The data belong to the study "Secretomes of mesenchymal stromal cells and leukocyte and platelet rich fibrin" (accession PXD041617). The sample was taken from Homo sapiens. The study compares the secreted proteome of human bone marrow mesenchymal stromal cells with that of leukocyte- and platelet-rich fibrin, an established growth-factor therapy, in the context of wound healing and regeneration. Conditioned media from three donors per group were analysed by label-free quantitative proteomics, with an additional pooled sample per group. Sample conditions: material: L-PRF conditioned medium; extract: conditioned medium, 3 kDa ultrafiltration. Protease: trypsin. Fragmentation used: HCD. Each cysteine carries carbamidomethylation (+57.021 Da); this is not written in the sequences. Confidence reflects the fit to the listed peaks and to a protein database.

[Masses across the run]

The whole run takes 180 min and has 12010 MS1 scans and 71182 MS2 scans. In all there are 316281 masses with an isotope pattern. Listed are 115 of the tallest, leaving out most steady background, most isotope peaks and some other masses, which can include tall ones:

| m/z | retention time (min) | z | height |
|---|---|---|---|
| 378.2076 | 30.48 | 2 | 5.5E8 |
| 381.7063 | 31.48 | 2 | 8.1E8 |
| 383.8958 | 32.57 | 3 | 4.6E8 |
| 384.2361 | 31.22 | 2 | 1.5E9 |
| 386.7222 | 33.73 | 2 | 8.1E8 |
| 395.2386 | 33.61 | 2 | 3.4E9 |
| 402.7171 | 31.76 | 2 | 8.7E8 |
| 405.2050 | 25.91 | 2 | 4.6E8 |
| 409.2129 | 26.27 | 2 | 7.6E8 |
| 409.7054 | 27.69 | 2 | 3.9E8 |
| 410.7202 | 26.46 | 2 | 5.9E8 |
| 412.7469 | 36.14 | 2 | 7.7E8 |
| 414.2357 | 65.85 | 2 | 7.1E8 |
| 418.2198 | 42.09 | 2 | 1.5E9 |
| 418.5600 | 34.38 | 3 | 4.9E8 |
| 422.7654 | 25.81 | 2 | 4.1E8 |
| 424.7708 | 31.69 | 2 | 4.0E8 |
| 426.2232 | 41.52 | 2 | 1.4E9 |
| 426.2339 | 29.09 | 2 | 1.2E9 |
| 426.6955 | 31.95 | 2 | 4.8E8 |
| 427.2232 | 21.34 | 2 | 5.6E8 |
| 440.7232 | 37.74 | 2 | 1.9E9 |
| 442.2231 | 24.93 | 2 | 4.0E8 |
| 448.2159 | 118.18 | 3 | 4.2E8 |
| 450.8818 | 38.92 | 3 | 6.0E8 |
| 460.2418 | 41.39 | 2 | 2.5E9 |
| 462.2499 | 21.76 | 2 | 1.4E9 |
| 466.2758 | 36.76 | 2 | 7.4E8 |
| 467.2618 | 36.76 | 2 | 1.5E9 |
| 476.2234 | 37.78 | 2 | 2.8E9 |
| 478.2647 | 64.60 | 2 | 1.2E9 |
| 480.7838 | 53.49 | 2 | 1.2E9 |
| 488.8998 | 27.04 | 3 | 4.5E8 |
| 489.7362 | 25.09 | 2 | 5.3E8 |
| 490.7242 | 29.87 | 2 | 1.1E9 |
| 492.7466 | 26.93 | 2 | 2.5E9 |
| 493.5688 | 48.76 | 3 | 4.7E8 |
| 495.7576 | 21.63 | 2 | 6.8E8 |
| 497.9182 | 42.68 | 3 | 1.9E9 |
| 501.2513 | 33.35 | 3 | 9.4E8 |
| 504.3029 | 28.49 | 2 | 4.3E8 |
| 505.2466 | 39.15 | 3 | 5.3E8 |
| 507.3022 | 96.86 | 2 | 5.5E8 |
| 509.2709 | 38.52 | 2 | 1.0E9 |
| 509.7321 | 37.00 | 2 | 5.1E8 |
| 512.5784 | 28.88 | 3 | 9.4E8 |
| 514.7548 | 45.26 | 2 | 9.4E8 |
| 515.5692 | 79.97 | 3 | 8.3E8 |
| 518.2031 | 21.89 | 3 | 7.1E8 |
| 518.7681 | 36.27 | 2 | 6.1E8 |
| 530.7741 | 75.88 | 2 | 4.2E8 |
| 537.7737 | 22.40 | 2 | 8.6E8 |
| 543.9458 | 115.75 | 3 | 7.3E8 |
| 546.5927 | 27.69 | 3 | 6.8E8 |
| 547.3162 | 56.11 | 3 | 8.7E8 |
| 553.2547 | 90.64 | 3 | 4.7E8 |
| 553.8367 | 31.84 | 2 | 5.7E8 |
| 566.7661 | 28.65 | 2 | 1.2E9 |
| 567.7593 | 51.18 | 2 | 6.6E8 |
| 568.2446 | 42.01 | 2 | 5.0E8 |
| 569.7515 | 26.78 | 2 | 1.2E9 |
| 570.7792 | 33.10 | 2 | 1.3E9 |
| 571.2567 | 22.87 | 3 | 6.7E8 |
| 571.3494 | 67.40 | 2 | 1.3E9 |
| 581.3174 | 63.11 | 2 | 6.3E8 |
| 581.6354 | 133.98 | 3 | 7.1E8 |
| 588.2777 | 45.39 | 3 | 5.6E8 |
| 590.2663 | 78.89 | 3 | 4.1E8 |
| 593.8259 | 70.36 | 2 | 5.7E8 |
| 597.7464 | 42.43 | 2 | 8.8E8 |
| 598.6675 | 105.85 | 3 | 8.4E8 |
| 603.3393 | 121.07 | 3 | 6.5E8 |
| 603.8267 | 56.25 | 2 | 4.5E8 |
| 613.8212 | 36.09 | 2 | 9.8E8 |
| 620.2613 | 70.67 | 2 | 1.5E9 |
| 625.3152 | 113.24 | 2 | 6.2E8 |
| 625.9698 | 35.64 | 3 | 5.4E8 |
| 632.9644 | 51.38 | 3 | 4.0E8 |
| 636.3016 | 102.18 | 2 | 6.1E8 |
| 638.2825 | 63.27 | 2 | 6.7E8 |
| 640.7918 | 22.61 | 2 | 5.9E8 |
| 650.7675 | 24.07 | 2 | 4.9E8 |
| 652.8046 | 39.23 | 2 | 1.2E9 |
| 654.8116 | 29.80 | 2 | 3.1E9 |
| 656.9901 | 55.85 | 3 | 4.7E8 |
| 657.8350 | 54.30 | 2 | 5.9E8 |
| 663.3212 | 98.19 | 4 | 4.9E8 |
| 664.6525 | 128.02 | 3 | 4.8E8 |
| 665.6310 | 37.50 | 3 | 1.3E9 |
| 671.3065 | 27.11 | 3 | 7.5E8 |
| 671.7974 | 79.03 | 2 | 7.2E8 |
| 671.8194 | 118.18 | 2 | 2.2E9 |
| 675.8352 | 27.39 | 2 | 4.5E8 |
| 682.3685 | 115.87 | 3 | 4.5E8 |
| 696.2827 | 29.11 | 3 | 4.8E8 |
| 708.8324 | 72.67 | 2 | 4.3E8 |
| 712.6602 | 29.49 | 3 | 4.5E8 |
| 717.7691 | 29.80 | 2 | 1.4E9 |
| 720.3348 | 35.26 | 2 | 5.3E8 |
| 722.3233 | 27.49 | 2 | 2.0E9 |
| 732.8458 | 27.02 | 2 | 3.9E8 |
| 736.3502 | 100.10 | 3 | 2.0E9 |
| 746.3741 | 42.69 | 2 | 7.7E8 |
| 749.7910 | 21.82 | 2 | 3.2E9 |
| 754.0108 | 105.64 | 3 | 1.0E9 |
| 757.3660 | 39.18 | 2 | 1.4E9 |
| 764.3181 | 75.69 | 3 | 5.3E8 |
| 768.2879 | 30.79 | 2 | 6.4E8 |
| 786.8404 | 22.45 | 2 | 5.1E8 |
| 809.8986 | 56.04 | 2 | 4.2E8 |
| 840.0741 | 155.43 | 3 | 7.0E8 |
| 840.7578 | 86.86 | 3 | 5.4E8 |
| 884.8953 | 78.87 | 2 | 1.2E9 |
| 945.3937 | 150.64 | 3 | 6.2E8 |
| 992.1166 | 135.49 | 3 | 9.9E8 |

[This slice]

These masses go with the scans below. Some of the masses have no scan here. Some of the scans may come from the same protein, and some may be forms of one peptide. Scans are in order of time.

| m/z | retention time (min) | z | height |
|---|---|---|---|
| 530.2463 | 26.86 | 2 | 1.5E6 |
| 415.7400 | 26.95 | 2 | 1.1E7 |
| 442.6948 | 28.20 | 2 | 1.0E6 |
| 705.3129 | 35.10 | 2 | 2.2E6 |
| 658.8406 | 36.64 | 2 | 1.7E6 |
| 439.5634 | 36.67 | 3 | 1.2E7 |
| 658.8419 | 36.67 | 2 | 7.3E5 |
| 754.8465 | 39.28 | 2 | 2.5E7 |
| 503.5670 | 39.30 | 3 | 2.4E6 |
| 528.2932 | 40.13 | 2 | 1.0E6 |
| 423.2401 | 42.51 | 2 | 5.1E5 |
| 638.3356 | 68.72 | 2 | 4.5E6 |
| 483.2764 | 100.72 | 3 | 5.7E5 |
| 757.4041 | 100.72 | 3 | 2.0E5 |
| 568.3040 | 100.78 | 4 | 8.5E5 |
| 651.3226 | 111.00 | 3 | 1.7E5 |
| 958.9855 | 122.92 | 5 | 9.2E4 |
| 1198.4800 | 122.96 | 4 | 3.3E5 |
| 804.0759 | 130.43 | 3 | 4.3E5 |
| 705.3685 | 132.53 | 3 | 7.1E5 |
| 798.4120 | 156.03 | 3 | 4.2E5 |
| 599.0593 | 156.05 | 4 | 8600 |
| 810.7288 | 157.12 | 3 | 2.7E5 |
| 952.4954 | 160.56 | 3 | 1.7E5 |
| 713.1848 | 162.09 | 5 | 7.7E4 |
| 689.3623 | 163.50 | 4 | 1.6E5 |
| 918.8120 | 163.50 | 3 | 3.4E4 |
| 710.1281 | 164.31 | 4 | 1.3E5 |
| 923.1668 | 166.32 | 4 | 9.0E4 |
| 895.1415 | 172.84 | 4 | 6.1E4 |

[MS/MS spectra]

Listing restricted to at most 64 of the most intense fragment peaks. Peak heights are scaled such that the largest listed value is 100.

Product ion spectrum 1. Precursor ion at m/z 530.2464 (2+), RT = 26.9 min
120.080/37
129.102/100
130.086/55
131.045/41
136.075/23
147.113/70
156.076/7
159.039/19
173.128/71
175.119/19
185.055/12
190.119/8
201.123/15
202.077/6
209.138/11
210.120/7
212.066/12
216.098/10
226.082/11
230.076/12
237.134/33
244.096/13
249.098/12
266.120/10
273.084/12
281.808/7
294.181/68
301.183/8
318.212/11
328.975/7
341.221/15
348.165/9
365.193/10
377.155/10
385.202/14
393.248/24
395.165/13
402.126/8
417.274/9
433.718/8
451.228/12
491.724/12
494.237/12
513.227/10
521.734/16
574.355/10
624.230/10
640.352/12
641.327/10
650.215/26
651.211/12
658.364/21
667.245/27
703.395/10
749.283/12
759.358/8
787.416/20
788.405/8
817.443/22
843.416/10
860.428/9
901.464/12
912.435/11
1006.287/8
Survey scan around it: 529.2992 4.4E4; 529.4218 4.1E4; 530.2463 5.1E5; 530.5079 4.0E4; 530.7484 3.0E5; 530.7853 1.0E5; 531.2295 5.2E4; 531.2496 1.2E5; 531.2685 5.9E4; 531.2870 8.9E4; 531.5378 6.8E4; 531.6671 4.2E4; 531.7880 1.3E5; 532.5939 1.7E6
Best hit: (+43.01)-DNEQHVFK (prob. 90%)
Protein: Complement factor B (CFB, P00751)
Assignments: 129.102 y1-H2O; 147.113 y1; 294.181 y2; 130.086 y1-NH3; 131.045 a1; 120.080 imm(F); 237.134 int. HV; 667.245 b5; 650.215 b5-NH3; 393.248 y3; 658.364 y5; 787.416 y6; 159.039 b1; 521.734 precursor-NH3^2; 385.202 y6-H2O^2; 395.165 int. EQH; 451.228 y7^2; 494.237 int. EQHV; 749.283 b6-NH3; 273.084 b2; 901.464 y7; 209.138 int. HV-CO; 377.155 int. EQH-H2O; 365.193 int. QHV; 402.126 b3

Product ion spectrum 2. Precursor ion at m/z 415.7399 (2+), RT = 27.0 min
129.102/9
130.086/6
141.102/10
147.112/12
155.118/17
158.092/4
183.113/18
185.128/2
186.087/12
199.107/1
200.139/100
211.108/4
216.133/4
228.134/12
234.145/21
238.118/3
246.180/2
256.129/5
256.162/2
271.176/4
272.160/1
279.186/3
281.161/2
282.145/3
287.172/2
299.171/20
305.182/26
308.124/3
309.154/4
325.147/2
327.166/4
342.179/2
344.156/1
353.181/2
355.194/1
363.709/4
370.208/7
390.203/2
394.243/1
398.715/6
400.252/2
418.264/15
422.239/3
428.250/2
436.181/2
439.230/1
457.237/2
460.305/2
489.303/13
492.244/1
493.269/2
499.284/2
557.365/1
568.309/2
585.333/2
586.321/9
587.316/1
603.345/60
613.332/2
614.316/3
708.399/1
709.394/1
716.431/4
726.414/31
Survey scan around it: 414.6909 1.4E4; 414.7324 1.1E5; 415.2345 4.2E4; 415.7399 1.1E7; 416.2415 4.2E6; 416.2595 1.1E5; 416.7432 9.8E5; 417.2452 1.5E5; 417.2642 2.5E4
Best hit: NINALASK (prob. 99%)
Protein: Complement factor B (CFB, P00751)
Assignments: 200.139 a2; 603.345 y6; 305.182 y3; 234.145 y2; 299.171 int. INA; 418.264 y4; 489.303 y5; 228.134 b2; 147.112 y1; 186.087 int. NA; 129.102 y1-H2O; 586.321 y6-NH3; 370.208 int. NALA; 130.086 y1-NH3; 158.092 int. NA-CO; 216.133 y2-H2O; 716.431 y7; 211.108 b2-NH3; 185.128 int. AL; 287.172 y3-H2O; 585.333 y6-H2O; 342.179 b3; 325.147 b3-NH3; 400.252 y4-H2O; 272.160 int. LAS

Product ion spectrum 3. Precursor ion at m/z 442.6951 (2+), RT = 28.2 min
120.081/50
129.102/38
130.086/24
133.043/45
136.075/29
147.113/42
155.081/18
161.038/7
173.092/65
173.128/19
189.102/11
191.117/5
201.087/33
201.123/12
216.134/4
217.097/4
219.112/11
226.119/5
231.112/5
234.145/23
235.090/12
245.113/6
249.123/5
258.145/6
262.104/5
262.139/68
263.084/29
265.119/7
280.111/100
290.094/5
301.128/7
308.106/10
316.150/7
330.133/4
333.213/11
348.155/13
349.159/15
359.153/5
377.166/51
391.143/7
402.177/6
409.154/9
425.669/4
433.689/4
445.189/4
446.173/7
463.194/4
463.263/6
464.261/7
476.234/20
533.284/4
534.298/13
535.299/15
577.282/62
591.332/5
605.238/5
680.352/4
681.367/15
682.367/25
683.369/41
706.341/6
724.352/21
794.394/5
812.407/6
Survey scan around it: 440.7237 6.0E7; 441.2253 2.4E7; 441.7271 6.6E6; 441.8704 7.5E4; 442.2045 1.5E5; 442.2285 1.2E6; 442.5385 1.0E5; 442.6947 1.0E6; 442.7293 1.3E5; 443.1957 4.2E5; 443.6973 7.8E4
Best hit: CFTVDDK (prob. 99%)
Protein: Complement factor B (CFB, P00751)
Assignments: 280.111 a2; 262.139 y2; 577.282 y5; 377.166 y3; 120.081 imm(F); 133.043 a1; 147.113 y1; 129.102 y1-H2O; 130.086 y1-NH3; 724.352 y6; 476.234 y4; 173.128 int. TV-CO; 201.123 int. TV; 308.106 b2; 409.154 b3; 316.150 int. TVD; 391.143 b3-H2O; 245.113 y2-NH3; 706.341 y6-H2O; 605.238 b5-H2O; 249.123 int. FT; 359.153 y3-H2O; 290.094 b2-H2O; 231.112 int. FT-H2O; 433.689 precursor-H2O^2

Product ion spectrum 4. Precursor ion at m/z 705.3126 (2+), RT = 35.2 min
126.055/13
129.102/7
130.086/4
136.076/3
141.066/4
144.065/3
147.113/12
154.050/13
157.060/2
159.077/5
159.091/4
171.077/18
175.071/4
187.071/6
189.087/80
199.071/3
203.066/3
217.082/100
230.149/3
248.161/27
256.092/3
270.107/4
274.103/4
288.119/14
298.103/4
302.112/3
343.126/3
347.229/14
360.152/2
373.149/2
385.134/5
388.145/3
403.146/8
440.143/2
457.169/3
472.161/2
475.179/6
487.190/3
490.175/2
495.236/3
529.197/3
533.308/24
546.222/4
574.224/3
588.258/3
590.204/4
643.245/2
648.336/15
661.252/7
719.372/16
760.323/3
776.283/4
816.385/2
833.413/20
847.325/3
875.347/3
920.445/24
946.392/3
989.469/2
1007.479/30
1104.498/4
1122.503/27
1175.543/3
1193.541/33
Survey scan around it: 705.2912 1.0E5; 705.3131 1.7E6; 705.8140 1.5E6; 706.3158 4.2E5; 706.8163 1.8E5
Best hit: SEADSSNADWVTK (prob. 99%)
Protein: Complement factor B (CFB, P00751)
Assignments: 217.082 b2; 189.087 a2; 1193.541 y11; 1007.479 y9; 1122.503 y10; 248.161 y2; 920.445 y8; 533.308 y4; 833.413 y7; 719.372 y6; 648.336 y5; 288.119 b3; 347.229 y3; 147.113 y1; 403.146 b4; 129.102 y1-H2O; 187.071 int. AD; 385.134 b4-H2O; 159.077 int. AD-CO; 130.086 y1-NH3; 1104.498 y10-H2O; 159.091 imm(W); 274.103 int. ADS; 270.107 b3-H2O; 175.071 int. SS; 230.149 y2-H2O; 199.071 b2-H2O; 487.190 int. NADW; 388.145 int. SNAD; 302.112 int. DW; 495.236 y9-H2O^2; 203.066 int. DS; 256.092 int. ADS-H2O; 157.060 int. SS-H2O; 816.385 y7-NH3; 989.469 y9-H2O; 490.175 b5; 373.149 int. ADW; 360.152 int. SSNA

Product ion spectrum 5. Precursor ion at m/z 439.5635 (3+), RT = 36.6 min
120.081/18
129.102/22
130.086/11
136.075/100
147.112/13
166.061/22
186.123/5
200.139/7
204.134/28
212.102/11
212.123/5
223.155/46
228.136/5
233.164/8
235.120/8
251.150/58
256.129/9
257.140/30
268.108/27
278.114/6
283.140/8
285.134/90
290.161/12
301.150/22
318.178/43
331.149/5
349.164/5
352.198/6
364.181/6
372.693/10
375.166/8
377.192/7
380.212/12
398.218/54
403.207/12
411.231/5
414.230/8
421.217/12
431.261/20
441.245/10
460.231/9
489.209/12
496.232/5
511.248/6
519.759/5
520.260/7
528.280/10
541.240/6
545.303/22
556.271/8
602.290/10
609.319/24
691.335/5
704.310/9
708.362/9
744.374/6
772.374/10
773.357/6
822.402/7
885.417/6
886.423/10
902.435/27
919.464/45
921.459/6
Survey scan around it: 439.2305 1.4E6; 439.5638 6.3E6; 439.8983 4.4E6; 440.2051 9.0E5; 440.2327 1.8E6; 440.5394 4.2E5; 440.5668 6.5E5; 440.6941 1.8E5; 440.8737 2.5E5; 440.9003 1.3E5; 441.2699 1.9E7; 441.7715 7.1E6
Best hit: LFHPNYNINGK (prob. 99%)
Protein: Complement factor B (CFB, P00751)
Assignments: 136.075 imm(Y); 285.134 int. FH; 398.218 b3; 919.464 y8; 318.178 y3; 257.140 int. FH-CO; 204.134 y2; 902.435 y8-NH3; 609.319 b5; 301.150 y3-NH3; 545.303 y5; 129.102 y1-H2O; 431.261 y4; 120.081 imm(F); 147.112 y1; 489.209 int. PNYN; 380.212 b3-H2O; 212.102 int. PN; 130.086 y1-NH3; 528.280 y5-NH3; 886.423 b7; 602.290 y10^2; 772.374 b6; 460.231 y8^2; 708.362 y6; 235.120 int. HP; 375.166 int. PNY; 414.230 y4-NH3; 233.164 a2; 520.260 y9-NH3^2; 822.402 y7; 200.139 int. NI-CO; 278.114 int. NY; 349.164 int. HPN; 691.335 y6-NH3; 496.232 int. FHPN; 228.136 int. NI; 186.123 y2-H2O

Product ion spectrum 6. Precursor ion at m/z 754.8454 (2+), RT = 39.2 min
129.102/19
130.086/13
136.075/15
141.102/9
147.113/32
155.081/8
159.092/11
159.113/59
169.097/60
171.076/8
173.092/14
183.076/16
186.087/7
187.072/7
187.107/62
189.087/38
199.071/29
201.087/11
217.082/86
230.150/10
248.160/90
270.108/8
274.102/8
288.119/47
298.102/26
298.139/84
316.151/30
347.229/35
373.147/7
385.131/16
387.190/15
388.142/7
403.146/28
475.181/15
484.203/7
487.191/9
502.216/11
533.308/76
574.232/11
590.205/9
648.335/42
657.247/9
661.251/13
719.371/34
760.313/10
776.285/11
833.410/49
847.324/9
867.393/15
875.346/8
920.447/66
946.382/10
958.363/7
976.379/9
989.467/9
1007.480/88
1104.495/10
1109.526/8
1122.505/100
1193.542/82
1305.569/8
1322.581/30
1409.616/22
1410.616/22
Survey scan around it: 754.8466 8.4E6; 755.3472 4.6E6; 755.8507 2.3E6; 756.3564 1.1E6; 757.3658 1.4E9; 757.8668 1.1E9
Compared with scan 4, this peptide measures about 99.07 Da heavier. Shared peaks include that scan's y4, y5, y6, y7, y8, y9, y10 and y11. Moved by the same mass: scan 4's b2 to 316.151 (b3 here), b3 to 387.190 (b4 here), b4 to 502.216 (b5 here).
Best hit: VSEADSSNADWVTK (prob. 99%)
Protein: Complement factor B (CFB, P00751)
Assignments: 1122.505 y10; 248.160 y2; 1007.480 y9; 217.082 int. SE; 298.139 b3-H2O; 1193.542 y11; 533.308 y4; 920.447 y8; 187.107 b2; 169.097 b2-H2O; 159.113 a2; 833.410 y7; 288.119 int. SEA; 648.335 y5; 189.087 int. SE-CO; 347.229 y3; 719.371 y6; 147.113 y1; 316.151 b3; 1322.581 y12; 199.071 int. SE-H2O; 403.146 int. SEAD; 1410.616 y13 iso1; 1409.616 y13; 129.102 y1-H2O; 183.076 int. EA-H2O; 387.190 b4; 173.092 int. EA-CO; 130.086 y1-NH3; 502.216 b5; 159.092 imm(W); 201.087 int. EA; 1104.495 y10-H2O; 230.150 y2-H2O; 487.191 int. NADW; 976.379 b10; 989.467 y9-H2O; 274.102 int. ADS; 1305.569 y12-NH3; 270.108 int. SEA-H2O; 484.203 b5-H2O; 186.087 int. NA; 187.072 int. AD

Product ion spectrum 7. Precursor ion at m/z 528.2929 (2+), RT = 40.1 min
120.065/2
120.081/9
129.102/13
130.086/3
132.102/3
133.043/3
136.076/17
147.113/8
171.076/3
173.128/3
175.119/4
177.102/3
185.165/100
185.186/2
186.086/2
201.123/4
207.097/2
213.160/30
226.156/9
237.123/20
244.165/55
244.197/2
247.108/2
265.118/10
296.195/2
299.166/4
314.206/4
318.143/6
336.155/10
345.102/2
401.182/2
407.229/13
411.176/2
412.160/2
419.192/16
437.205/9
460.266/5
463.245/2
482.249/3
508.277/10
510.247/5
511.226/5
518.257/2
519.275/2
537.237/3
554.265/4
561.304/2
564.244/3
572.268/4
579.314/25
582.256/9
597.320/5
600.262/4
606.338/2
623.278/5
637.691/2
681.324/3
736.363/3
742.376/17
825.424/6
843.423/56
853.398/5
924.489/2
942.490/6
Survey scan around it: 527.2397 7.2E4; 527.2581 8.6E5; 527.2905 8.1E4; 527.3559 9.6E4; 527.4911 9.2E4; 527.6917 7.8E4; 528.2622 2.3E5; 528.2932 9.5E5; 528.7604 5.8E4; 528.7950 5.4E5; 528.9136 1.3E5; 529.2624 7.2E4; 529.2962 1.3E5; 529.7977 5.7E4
Best hit: LVTYATYPK (prob. 99%)
Protein: Complement factor B (CFB, P00751)
Assignments: 185.165 a2; 843.423 y7; 244.165 y2; 213.160 b2; 579.314 y5; 237.123 int. TY-CO; 742.376 y6; 136.076 imm(Y); 407.229 y3; 129.102 y1-H2O; 265.118 int. TY; 336.155 int. TYA; 508.277 y4; 437.205 int. TYAT; 226.156 y2-H2O; 147.113 y1; 942.490 y8; 318.143 int. TYA-H2O; 201.123 int. VT; 314.206 b3; 173.128 int. VT-CO; 130.086 y1-NH3; 296.195 b3-H2O; 561.304 y5-H2O; 924.489 y8-H2O; 247.108 int. TY-H2O

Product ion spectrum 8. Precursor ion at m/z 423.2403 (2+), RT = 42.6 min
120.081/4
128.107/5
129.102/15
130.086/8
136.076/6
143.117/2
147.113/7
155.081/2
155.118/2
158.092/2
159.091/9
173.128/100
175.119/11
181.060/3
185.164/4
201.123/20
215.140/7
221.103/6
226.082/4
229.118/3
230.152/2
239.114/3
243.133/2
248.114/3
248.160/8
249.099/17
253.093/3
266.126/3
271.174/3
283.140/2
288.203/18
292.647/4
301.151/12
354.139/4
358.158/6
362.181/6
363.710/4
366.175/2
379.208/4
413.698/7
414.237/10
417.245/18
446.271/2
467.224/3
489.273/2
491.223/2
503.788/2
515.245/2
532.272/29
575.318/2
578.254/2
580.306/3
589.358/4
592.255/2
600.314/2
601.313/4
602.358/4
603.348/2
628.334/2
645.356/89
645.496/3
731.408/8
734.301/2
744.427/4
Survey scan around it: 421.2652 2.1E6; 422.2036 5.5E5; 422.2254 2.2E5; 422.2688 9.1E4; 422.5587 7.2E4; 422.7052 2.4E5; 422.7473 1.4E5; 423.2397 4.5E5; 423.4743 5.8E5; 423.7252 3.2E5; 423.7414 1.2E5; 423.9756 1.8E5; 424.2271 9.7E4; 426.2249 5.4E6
Best hit: TVIDEIR (prob. 99%)
Protein: Complement factor B (CFB, P00751) (or a close relative)
Assignments: 173.128 a2; 645.356 y5; 532.272 y4; 201.123 b2; 417.245 y3; 288.203 y2; 175.119 y1; 414.237 precursor-H2O^2; 215.140 int. EI-CO; 358.158 int. IDE; 363.710 y6-H2O^2; 744.427 y6; 271.174 y2-NH3; 229.118 int. ID; 628.334 y5-NH3; 243.133 int. EI; 158.092 y1-NH3; 515.245 y4-NH3

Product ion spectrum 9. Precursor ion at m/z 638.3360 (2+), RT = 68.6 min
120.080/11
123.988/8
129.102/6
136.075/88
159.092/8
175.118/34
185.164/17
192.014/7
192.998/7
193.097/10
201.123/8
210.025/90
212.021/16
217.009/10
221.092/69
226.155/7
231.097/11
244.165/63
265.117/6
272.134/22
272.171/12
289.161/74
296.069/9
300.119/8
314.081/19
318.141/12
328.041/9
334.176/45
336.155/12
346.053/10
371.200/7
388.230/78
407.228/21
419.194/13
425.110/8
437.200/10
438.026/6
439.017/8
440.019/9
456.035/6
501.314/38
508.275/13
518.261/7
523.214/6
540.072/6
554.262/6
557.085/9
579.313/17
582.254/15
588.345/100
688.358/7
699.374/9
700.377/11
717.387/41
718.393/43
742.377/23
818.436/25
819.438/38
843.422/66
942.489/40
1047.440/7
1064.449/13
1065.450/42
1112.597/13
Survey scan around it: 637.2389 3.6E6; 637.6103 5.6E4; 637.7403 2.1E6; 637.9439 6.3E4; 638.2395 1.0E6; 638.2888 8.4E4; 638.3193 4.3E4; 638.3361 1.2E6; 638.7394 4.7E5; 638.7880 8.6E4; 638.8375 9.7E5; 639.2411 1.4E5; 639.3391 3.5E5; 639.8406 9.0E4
Relative to scan 7, the neutral mass is about 220.09 Da heavier. The peaks in common include that scan's y2, y3, y4, y5, y6, y7 and y8.
Best hit: YGLVTYATYPK (prob. 99%)
Protein: Complement factor B (CFB, P00751)
Assignments: 136.075 imm(Y); 221.092 b2; 843.422 y7; 244.165 y2; 334.176 b3; 942.489 y8; 742.377 y6; 407.228 y3; 579.313 y5; 1112.597 y10; 508.275 y4; 336.155 int. TYA; 193.097 a2; 437.200 int. TYAT; 226.155 y2-H2O; 129.102 y1-H2O

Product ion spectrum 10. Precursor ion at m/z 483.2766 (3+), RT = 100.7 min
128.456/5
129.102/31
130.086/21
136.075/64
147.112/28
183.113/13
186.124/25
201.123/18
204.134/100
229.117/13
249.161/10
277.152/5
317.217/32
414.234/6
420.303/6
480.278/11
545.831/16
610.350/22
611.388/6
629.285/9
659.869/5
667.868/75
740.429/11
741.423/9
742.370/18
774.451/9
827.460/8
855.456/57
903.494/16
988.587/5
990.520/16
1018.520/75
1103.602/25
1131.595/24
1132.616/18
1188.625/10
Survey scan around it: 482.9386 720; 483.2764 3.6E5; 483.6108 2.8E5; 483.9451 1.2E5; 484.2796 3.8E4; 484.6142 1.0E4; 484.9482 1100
Best hit: IDEIRDLLYIGK (prob. 99%)
Protein: Complement factor B (CFB, P00751)
Assignments: 204.134 y2; 667.868 y11^2; 136.075 imm(Y); 855.456 b7; 317.217 y3; 129.102 y1-H2O; 147.112 y1; 1103.602 a9; 186.124 y2-H2O; 1131.595 b9; 610.350 y10^2; 130.086 y1-NH3; 201.123 a2; 742.370 b6; 545.831 y9^2; 229.117 b2; 480.278 y4; 827.460 a7; 277.152 int. LY

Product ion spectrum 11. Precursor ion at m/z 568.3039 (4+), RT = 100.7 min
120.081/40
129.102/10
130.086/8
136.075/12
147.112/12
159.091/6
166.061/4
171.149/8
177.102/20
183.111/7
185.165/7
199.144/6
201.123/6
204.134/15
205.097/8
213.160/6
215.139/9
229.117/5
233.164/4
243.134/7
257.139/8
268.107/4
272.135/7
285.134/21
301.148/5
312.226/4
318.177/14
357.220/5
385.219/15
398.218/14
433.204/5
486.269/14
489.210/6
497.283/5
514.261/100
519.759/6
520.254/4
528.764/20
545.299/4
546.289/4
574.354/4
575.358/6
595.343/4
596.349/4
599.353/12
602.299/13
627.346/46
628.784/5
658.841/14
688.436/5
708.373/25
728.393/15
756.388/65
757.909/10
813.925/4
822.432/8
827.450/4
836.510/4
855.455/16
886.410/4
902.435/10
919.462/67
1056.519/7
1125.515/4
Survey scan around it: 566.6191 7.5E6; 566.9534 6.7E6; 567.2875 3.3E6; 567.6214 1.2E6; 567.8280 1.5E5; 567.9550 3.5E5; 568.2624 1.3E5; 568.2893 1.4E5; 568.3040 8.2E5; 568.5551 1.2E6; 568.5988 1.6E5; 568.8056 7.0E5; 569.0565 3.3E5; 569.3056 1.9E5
Relative to scan 5, the neutral mass is about 953.52 Da heavier. The peaks in common include scan 5's y1, y2, y3, y5, y6, y8 and y10^2.
Best hit: RDLEIEVVLFHPNYNINGK (prob. 99%)
Protein: Complement factor B (CFB, P00751)
Assignments: 514.261 b4; 919.462 y8; 756.388 b6; 627.346 b5; 120.081 imm(F); 708.373 y6; 285.134 int. FH; 528.764 y9^2; 855.455 b7; 385.219 b3; 204.134 y2; 728.393 a6; 658.841 y11^2; 318.177 y3; 486.269 a4; 398.218 int. LFH; 602.299 y10^2; 147.112 y1; 136.075 imm(Y); 599.353 a5; 757.909 y13^2; 129.102 y1-H2O; 902.435 y8-NH3; 215.139 int. LE-CO; 257.139 int. FH-CO; 822.432 y14^2; 171.149 int. VV-CO; 130.086 y1-NH3; 1056.519 y9; 243.134 int. LE; 272.135 b2; 185.165 int. VL-CO; 213.160 int. VL; 489.210 int. PNYN; 201.123 int. DL-CO; 199.144 int. VV; 229.117 int. DL; 301.148 y3-NH3; 497.283 int. VLFH; 357.220 a3; 312.226 int. VVL; 520.254 y9-NH3^2; 545.299 y5

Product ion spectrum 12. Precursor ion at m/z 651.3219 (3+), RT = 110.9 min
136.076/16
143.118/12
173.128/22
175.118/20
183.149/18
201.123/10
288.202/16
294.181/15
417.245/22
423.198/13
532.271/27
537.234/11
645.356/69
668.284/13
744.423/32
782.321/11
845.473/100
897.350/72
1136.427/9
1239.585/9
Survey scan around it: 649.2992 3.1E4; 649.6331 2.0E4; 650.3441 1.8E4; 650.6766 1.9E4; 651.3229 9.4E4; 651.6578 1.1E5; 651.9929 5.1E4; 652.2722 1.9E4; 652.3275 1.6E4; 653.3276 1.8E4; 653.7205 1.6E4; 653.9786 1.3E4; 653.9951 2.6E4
Against scan 8, the neutral mass is about 1106.48 Da heavier. The peaks in common include scan 8's y1, y2, y3, y4, y5 and y6.
Best hit: DGLHNMGGDPITVIDEIR (prob. 99%)
Protein: Complement factor B (CFB, P00751)
Assignments: 845.473 y7; 897.350 b9; 645.356 y5; 744.423 y6; 532.271 y4; 173.128 int. TV-CO; 417.245 y3; 175.118 y1; 288.202 y2; 423.198 b4; 668.284 b6; 537.234 b5; 782.321 b8; 201.123 int. TV

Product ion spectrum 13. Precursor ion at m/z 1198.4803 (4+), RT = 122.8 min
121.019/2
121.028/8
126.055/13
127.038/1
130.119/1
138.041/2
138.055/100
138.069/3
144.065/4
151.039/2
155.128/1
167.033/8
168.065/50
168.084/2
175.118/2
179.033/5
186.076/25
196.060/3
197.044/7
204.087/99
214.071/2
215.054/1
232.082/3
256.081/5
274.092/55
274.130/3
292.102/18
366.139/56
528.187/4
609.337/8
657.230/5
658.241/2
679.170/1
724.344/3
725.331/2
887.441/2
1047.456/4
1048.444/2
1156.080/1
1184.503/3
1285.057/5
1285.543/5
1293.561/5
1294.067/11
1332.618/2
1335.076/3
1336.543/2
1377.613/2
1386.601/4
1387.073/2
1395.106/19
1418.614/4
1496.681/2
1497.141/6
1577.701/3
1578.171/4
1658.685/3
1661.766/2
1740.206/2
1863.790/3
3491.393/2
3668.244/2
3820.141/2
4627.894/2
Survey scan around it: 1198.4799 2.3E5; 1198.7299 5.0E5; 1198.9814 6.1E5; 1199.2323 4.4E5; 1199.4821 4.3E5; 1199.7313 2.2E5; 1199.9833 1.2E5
Best hit: SPYYN(+2204.77)VSDEISFHCYDGYTLR (prob. 90%)
Protein: Complement factor B (CFB, P00751)
Assignments: 138.055 HexNAc fragment oxonium; 204.087 HexNAc oxonium; 366.139 HexHexNAc oxonium; 274.092 NeuAc-H2O oxonium; 168.065 HexNAc-2H2O oxonium; 186.076 HexNAc-H2O oxonium; 1395.106 Y1^2; 292.102 NeuAc oxonium; 1294.067 Y0^2 iso1; 609.337 y5; 657.230 HexHexNAcNeuAc oxonium; 1293.561 Y0^2; 144.065 HexNAc fragment oxonium; 1418.614 y11; 1047.456 y8; 528.187 Hex2HexNAc oxonium; 1658.685 Y4^2; 1184.503 y9; 1577.701 Y3^2; 724.344 b6; 175.118 y1; 887.441 y7

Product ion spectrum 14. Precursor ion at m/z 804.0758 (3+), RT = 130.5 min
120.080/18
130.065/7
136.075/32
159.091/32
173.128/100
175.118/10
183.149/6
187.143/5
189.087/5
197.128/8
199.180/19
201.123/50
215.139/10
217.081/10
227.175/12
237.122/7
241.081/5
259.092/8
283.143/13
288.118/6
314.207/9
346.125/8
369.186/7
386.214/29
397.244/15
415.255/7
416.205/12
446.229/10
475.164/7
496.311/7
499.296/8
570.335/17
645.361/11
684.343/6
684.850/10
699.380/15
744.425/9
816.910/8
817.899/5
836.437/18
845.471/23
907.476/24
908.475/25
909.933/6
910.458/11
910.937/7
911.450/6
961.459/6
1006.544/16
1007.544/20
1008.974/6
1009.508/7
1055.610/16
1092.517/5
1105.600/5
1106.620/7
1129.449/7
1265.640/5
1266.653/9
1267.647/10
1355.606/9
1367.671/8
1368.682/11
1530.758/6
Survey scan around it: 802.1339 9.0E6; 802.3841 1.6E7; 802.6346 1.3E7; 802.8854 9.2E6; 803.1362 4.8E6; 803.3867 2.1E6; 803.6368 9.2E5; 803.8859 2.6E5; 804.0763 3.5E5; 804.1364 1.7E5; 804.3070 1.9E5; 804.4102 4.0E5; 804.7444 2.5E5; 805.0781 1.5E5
Compared with scan 12, the neutral mass is about 458.26 Da heavier. Shared peaks include scan 12's y1, y5, y6 and y7. Shifted by that mass: that scan's b9 to 1355.606 (b13 here).
Best hit: ILMTDGLHNMGGDPITVIDEIR (prob. 90%)
Protein: Complement factor B (CFB, P00751)
Assignments: 845.471 y7; 199.180 a2; 1055.610 y9; 227.175 b2; 910.458 y17-NH3^2; 645.361 y5; 175.118 y1; 1267.647 y12-NH3; 1355.606 b13; 744.425 y6; 1092.517 y20^2

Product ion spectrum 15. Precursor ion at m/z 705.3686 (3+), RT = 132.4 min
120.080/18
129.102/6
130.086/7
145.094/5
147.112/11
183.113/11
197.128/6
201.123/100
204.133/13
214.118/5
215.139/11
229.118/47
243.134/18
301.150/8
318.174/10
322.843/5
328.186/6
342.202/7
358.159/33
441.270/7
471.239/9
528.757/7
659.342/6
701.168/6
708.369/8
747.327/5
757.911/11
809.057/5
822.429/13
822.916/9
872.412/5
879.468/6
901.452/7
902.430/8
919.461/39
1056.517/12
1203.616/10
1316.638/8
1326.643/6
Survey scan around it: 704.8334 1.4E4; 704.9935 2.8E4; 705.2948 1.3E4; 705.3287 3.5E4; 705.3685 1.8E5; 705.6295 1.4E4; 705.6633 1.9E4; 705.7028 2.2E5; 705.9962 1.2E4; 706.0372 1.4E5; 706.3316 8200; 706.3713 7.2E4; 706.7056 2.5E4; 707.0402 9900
Relative to scan 11, this peptide measures about 156.10 Da lighter. Recurring here: that scan's y2, y3, y6, y8, y9, y9^2, y13^2 and y14^2. Moved by the same mass: scan 11's b3 to 229.118 (b2 here), b4 to 358.159 (b3 here), b5 to 471.239 (b4 here).
Best hit: DLEIEVVLFHPNYNINGK (prob. 99%)
Protein: Complement factor B (CFB, P00751)
Assignments: 201.123 a2; 229.118 b2; 919.461 y8; 358.159 b3; 120.080 imm(F); 243.134 int. LE; 204.133 y2; 822.429 y14^2; 1056.517 y9; 215.139 int. LE-CO; 147.112 y1; 757.911 y13^2; 318.174 y3; 471.239 b4; 708.369 y6; 902.430 y8-NH3; 301.150 y3-NH3; 528.757 y9^2; 342.202 int. IEV; 130.086 y1-NH3; 441.270 int. IEVV; 328.186 int. EVV; 129.102 y1-H2O

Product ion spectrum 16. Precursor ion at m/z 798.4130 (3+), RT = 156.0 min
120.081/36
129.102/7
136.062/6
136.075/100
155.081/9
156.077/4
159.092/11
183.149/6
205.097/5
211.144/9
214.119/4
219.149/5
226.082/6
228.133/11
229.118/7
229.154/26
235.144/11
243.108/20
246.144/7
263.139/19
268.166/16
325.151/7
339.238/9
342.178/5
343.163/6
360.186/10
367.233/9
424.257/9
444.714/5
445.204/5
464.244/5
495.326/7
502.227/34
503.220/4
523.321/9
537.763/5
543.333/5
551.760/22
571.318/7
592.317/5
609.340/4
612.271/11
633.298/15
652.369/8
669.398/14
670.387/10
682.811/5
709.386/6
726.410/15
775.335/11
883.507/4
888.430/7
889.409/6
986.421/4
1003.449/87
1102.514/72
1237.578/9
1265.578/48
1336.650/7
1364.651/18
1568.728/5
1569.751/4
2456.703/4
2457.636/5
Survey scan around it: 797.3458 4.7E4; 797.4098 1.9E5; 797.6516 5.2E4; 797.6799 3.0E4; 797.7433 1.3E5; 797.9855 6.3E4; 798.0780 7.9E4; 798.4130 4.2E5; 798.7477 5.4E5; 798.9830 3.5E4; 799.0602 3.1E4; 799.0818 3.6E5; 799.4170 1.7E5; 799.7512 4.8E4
Best hit: NPREDYLDVYVFGVGPLVNQV (prob. 99%)
Protein: Complement factor B (CFB, P00751)
Assignments: 136.075 imm(Y); 1003.449 b8; 1102.514 b9; 1265.578 b10; 120.081 imm(F); 502.227 b8^2; 551.760 b9^2; 243.108 int. NQ; 263.139 int. VY; 1364.651 b11; 268.166 int. GPL; 633.298 b10^2; 726.410 y7; 669.398 y6; 228.133 y2-H2O; 612.271 b5; 775.335 b6; 235.144 int. VY-CO; 360.186 y3; 1237.578 a10; 367.233 int. VGPL; 424.257 int. PLVN; 211.144 int. PL; 155.081 int. GP; 652.369 y6-NH3; 229.118 y2-NH3; 1336.650 a11; 888.430 b7; 246.144 y2; 183.149 int. PL-CO; 709.386 y7-NH3; 343.163 y3-NH3; 342.178 y3-H2O; 205.097 int. FG; 444.714 b7^2; 1568.728 b13; 986.421 b8-NH3; 214.119 int. VN

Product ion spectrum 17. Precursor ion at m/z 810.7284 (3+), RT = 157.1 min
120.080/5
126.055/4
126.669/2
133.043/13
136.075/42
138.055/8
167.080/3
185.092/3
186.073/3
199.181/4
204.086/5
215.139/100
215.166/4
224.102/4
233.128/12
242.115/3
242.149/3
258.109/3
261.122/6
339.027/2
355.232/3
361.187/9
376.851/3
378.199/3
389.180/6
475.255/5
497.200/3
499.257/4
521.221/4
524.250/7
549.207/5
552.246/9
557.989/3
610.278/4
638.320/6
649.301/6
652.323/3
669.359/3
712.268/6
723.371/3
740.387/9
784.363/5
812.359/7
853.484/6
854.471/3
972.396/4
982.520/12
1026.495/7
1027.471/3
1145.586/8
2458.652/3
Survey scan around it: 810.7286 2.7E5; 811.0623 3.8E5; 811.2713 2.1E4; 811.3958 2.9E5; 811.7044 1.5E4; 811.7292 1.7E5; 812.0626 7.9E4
Best hit: LLQEGQALEYVCPSGFYPYPV (prob. 99%)
Protein: Complement factor B (CFB, P00751)
Assignments: 215.139 y2; 136.075 imm(Y); 133.043 imm(C(cam)); 982.520 b9; 233.128 int. YP-CO; 740.387 b7; 552.246 int. PSGFY; 1145.586 b10; 1026.495 y9; 638.320 y5; 261.122 int. YP; 649.301 int. PSGFYP; 853.484 b8; 389.180 int. PSGF; 475.255 y4; 120.080 imm(F); 199.181 a2; 224.102 int. PSG-H2O; 258.109 int. QE; 723.371 b7-NH3; 669.359 b6; 167.080 int. PS-H2O; 378.199 y3; 355.232 b3; 242.115 int. PSG; 185.092 int. PS; 242.149 int. LQ

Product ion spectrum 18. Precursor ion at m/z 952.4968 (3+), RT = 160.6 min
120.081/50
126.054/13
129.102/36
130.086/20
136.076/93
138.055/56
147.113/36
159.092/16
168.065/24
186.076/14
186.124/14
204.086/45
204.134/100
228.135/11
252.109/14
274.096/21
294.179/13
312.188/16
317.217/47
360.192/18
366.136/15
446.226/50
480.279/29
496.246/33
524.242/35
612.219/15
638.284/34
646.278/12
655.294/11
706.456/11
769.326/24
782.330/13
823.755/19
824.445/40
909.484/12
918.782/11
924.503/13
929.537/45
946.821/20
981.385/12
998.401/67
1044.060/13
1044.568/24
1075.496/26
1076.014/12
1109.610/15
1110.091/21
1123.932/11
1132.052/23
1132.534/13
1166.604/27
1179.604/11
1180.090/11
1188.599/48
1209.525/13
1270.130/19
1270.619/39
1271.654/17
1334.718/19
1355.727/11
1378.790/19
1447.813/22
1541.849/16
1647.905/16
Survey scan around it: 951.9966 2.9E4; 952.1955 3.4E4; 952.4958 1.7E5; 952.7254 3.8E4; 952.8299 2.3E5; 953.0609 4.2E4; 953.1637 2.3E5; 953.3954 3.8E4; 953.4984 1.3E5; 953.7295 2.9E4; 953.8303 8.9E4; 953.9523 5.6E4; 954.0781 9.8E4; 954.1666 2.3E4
Compared with scan 10, the neutral mass is about 1407.66 Da heavier. The peaks in common include that scan's y1, y2, y3 and y4.
Best hit: TDGLHNMGGDPITVIDEIRDLLYIGK (prob. 99%)
Protein: Complement factor B (CFB, P00751)
Assignments: 204.134 y2; 136.076 imm(Y); 998.401 b10; 1188.599 b22^2; 317.217 y3; 929.537 y16^2; 129.102 y1-H2O; 147.113 y1; 524.242 b5; 638.284 b6; 480.279 y4; 1166.604 y21^2; 1075.496 b20^2; 769.326 b7; 1044.568 y19^2 iso1; 1132.052 b21^2; 1447.813 y12; 946.821 precursor-NH3^3; 130.086 y1-NH3; 1334.718 y11; 1270.130 b23^2; 1647.905 y14; 312.188 int. PIT; 1109.610 y20^2; 186.124 y2-H2O; 252.109 int. HN; 1044.060 y19^2; 294.179 int. PIT-H2O; 646.278 b13-H2O^2; 981.385 b10-NH3; 1179.604 b22-H2O^2; 655.294 b13^2; 1180.090 b22-NH3^2; 706.456 y6

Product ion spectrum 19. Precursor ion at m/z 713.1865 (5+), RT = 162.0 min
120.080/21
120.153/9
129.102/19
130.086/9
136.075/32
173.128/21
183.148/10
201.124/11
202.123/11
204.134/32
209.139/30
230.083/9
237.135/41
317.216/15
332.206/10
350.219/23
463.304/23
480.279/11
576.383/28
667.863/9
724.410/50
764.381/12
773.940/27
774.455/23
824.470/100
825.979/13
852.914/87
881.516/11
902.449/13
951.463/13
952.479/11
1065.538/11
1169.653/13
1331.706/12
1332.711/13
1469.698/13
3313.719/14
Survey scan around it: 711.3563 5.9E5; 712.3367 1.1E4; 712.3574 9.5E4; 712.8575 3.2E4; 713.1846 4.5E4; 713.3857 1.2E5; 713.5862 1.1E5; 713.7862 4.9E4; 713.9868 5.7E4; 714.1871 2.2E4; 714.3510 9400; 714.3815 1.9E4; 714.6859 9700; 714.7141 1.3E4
Relative to scan 18, the neutral mass is about 706.43 Da heavier. Shared peaks include that scan's y2, y3 and y4.
Best hit: HVIILMTDGLHNMGGDPITVIDEIRDLLYIGK (prob. 90%)
Protein: Complement factor B (CFB, P00751)
Assignments: 824.470 y14^2; 852.914 b16^2; 724.410 y12^2; 237.135 b2; 204.134 y2; 136.075 imm(Y); 209.139 a2; 576.383 b5; 773.940 y13^2; 463.304 b4; 350.219 b3; 173.128 int. TV-CO; 129.102 y1-H2O; 317.216 y3; 201.124 int. TV; 480.279 y4; 952.479 y26^3; 332.206 b3-H2O; 667.863 y11^2; 130.086 y1-NH3

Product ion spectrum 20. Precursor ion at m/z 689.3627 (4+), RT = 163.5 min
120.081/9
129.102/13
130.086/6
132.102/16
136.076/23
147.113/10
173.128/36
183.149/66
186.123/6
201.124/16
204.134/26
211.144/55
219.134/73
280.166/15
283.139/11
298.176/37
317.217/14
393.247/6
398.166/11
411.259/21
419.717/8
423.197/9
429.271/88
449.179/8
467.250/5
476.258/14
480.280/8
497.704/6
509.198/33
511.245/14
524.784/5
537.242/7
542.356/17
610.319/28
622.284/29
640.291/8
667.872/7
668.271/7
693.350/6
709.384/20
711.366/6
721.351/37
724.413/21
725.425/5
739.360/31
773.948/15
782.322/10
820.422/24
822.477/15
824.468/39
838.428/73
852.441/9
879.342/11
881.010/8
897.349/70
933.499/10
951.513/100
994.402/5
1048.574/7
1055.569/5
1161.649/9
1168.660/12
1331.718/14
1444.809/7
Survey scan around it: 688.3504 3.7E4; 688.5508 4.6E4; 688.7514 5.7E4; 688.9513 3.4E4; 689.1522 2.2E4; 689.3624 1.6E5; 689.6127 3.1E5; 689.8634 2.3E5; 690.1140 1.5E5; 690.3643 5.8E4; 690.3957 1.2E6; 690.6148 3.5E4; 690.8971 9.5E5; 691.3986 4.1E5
Relative to scan 18, this peptide measures about 101.05 Da lighter. Shared peaks include that scan's y1, y2, y3 and y4. Moved by the same mass: scan 18's b5 to 423.197 (b4 here), b6 to 537.242 (b5 here), b10 to 897.349 (b9 here).
Best hit: DGLHNMGGDPITVIDEIRDLLYIGK (prob. 90%)
Protein: Complement factor B (CFB, P00751)
Assignments: 897.349 b9; 824.468 y14^2; 721.351 b20^3; 204.134 y2; 136.076 imm(Y); 724.413 y12^2; 411.259 int. PITV; 773.948 y13^2; 317.217 y3; 129.102 y1-H2O; 879.342 b9-H2O; 782.322 b8; 147.113 y1; 423.197 b4; 449.179 b9^2; 480.280 y4; 881.010 y15^2; 537.242 b5; 667.872 y11^2; 186.123 y2-H2O; 497.704 b10^2; 130.086 y1-NH3; 994.402 b10

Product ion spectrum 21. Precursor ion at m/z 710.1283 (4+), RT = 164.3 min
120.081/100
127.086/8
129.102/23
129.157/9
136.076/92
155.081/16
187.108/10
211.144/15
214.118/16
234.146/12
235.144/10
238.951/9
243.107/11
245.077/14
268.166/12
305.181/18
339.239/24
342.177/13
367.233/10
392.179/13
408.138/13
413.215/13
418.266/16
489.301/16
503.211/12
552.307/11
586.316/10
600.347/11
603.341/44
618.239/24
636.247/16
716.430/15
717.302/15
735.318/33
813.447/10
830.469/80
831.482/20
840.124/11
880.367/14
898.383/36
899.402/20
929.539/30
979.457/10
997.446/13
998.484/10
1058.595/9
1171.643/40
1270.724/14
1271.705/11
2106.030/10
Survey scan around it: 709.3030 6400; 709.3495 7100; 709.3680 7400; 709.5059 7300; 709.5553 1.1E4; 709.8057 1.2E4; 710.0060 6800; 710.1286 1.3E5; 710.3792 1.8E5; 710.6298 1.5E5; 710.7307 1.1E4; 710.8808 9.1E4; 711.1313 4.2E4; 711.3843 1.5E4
Compared with scan 2, this peptide measures about 2007.02 Da heavier. Recurring here: scan 2's y2, y3, y4, y5, y6 and y7.
Best hit: EDYLDVYVFGVGPLVNQVNINALASK (prob. 90%)
Protein: Complement factor B (CFB, P00751)
Assignments: 120.081 imm(F); 136.076 imm(Y); 830.469 y8; 603.341 y6; 1171.643 y11; 898.383 b7; 735.318 b6; 929.539 y9; 618.239 b5-H2O; 129.102 y1-H2O; 305.181 y3; 489.301 y5; 418.266 y4; 214.118 int. VN; 155.081 int. GP; 636.247 b5; 717.302 b6-H2O; 716.430 y7; 211.144 int. PL; 880.367 b7-H2O; 245.077 b2; 1270.724 y12; 997.446 b8; 408.138 b3; 342.177 int. VNQ; 392.179 int. DYL; 413.215 int. NINA; 268.166 int. GPL; 234.146 y2; 503.211 b4-H2O; 243.107 int. NQ; 813.447 y8-NH3; 586.316 y11^2; 367.233 int. VGPL; 127.086 int. GP-CO

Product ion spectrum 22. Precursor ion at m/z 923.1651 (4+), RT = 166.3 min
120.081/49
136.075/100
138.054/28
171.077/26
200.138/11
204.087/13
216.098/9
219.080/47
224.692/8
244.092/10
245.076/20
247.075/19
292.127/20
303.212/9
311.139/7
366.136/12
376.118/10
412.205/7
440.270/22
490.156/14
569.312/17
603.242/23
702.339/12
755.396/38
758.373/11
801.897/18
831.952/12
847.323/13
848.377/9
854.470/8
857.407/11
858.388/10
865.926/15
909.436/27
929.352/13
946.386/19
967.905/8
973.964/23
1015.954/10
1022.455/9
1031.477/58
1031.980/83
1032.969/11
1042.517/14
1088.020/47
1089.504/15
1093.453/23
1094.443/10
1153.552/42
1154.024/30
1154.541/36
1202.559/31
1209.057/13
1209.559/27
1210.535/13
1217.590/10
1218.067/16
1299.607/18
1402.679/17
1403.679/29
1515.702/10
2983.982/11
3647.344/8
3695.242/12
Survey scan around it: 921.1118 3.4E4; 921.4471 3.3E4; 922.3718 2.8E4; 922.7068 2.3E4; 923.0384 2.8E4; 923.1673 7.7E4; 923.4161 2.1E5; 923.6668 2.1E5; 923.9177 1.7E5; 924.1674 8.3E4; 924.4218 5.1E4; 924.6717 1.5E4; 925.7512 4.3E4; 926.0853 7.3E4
Best hit: DMENLEDVFYQMIDESQSLSLCGMVWEHRK (prob. 99%)
Protein: Complement factor B (CFB, P00751)
Assignments: 136.075 imm(Y); 1031.980 y17^2 iso1; 1031.477 y17^2; 120.081 imm(F); 1088.020 y18^2; 219.080 a2; 1153.552 y19^2; 755.396 y5; 1202.559 y9; 1403.679 y11 iso1; 1209.559 y20-NH3^2 iso1; 909.436 y15^2; 1093.453 b9; 973.964 y16^2; 603.242 b5; 440.270 y3; 292.127 int. YQ; 245.076 int. ED; 247.075 b2; 946.386 b8; 801.897 y13^2; 569.312 y4; 1402.679 y11; 865.926 y14^2; 1042.517 y8; 490.156 b4; 1209.057 y20-NH3^2; 847.323 b7; 929.352 b8-NH3; 758.373 y12^2; 857.407 y14-NH3^2; 376.118 b3; 244.092 int. EN; 1217.590 y20^2; 216.098 int. SQ; 303.212 y2; 1022.455 y17-H2O^2; 854.470 y6; 311.139 int. FY

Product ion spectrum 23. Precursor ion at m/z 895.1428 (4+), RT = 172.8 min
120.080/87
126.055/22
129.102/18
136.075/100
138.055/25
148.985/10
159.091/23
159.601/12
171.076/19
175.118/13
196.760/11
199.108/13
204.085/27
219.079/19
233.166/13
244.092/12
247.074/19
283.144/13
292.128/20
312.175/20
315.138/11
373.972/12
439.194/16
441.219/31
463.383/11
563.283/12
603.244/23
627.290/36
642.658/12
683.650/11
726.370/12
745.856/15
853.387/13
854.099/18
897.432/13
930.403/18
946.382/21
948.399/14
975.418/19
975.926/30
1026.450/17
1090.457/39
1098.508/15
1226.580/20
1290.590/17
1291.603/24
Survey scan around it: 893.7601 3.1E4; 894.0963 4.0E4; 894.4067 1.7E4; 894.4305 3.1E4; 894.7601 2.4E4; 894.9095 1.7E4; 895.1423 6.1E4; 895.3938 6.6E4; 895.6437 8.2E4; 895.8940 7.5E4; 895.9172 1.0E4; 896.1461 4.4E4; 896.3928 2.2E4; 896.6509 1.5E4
Relative to scan 22, this peptide measures about 112.09 Da lighter. Recurring here: that scan's b2, b5 and b8. Moved by the same mass, divided by the ion's charge: that scan's y9 to 1090.457 (y8 here), y11 to 1290.590 (y10 here), y13^2 to 745.856 (y12^2 here), y15^2 to 853.387 (y14^2 here), y17^2 to 975.418 (y16^2 here).
Best hit: DMENLEDVFYQMIDESQSLSLCGM(+15.99)VWEHR (prob. 90%)
Protein: Complement factor B (CFB, P00751)
Assignments: 136.075 imm(Y); 120.080 imm(F); 1090.457 y8; 627.290 y4; 441.219 y3; 975.926 y16^2 iso1; 1291.603 y10 iso1; 603.244 b5; 159.091 imm(W); 946.382 b8; 312.175 y2; 292.128 int. YQ; 219.079 a2; 247.074 b2; 975.418 y16^2; 1290.590 y10; 1026.450 y8-CH4SO; 439.194 int. FYQ; 745.856 y12^2; 853.387 y14^2; 175.118 y1; 726.370 y5; 244.092 int. EN

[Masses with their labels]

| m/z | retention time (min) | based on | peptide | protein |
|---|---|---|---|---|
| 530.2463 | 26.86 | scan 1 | (+43.01)-DNEQHVFK | CFB |
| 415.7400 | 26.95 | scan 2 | NINALASK | CFB |
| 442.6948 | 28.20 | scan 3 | CFTVDDK | CFB |
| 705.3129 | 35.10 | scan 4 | SEADSSNADWVTK | CFB |
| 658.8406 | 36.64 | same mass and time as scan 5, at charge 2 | LFHPNYNINGK | CFB |
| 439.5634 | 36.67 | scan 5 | LFHPNYNINGK | CFB |
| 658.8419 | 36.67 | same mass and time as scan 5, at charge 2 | LFHPNYNINGK | CFB |
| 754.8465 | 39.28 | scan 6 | VSEADSSNADWVTK | CFB |
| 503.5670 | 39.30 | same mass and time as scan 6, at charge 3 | VSEADSSNADWVTK | CFB |
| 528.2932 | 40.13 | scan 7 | LVTYATYPK | CFB |
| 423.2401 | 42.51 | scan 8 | TVIDEIR | CFB (or a close relative) |
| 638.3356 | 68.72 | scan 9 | YGLVTYATYPK | CFB |
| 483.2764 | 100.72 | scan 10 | IDEIRDLLYIGK | CFB |
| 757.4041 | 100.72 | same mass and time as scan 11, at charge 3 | RDLEIEVVLFHPNYNINGK | CFB |
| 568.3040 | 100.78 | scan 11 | RDLEIEVVLFHPNYNINGK | CFB |
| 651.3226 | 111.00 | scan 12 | DGLHNMGGDPITVIDEIR | CFB |
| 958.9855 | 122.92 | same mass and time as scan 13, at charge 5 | SPYYN(+2204.77)VSDEISFHCYDGYTLR | CFB |
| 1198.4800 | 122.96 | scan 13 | SPYYN(+2204.77)VSDEISFHCYDGYTLR | CFB |
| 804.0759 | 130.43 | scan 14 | ILMTDGLHNMGGDPITVIDEIR | CFB |
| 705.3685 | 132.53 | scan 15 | DLEIEVVLFHPNYNINGK | CFB |
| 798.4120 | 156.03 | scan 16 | NPREDYLDVYVFGVGPLVNQV | CFB |
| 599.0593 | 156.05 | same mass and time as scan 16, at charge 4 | NPREDYLDVYVFGVGPLVNQV | CFB |
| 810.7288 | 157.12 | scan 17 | LLQEGQALEYVCPSGFYPYPV | CFB |
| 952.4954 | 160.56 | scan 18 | TDGLHNMGGDPITVIDEIRDLLYIGK | CFB |
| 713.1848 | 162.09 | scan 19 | HVIILMTDGLHNMGGDPITVIDEIRDLLYIGK | CFB |
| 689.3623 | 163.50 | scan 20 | DGLHNMGGDPITVIDEIRDLLYIGK | CFB |
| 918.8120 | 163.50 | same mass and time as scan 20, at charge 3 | DGLHNMGGDPITVIDEIRDLLYIGK | CFB |
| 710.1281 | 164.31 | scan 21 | EDYLDVYVFGVGPLVNQVNINALASK | CFB |
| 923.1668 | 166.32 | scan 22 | DMENLEDVFYQMIDESQSLSLCGMVWEHRK | CFB |
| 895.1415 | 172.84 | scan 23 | DMENLEDVFYQMIDESQSLSLCGM(+15.99)VWEHR | CFB |

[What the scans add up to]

- Scans 1, 2, 3, 4, 5, 6, 7, 8, 9, 10, 11, 12, 13, 14, 15, 16, 17, 18, 19, 20, 21, 22 and 23: 23 peptides of Complement factor B (CFB, P00751). These scans cover residues 51-71, 118-138, 309-319, 324-337, 382-413, 417-445, 447-454, 457-486, 527-533 and 546-564 of its 764 residues. 1 of the peptides could also come from a close relative.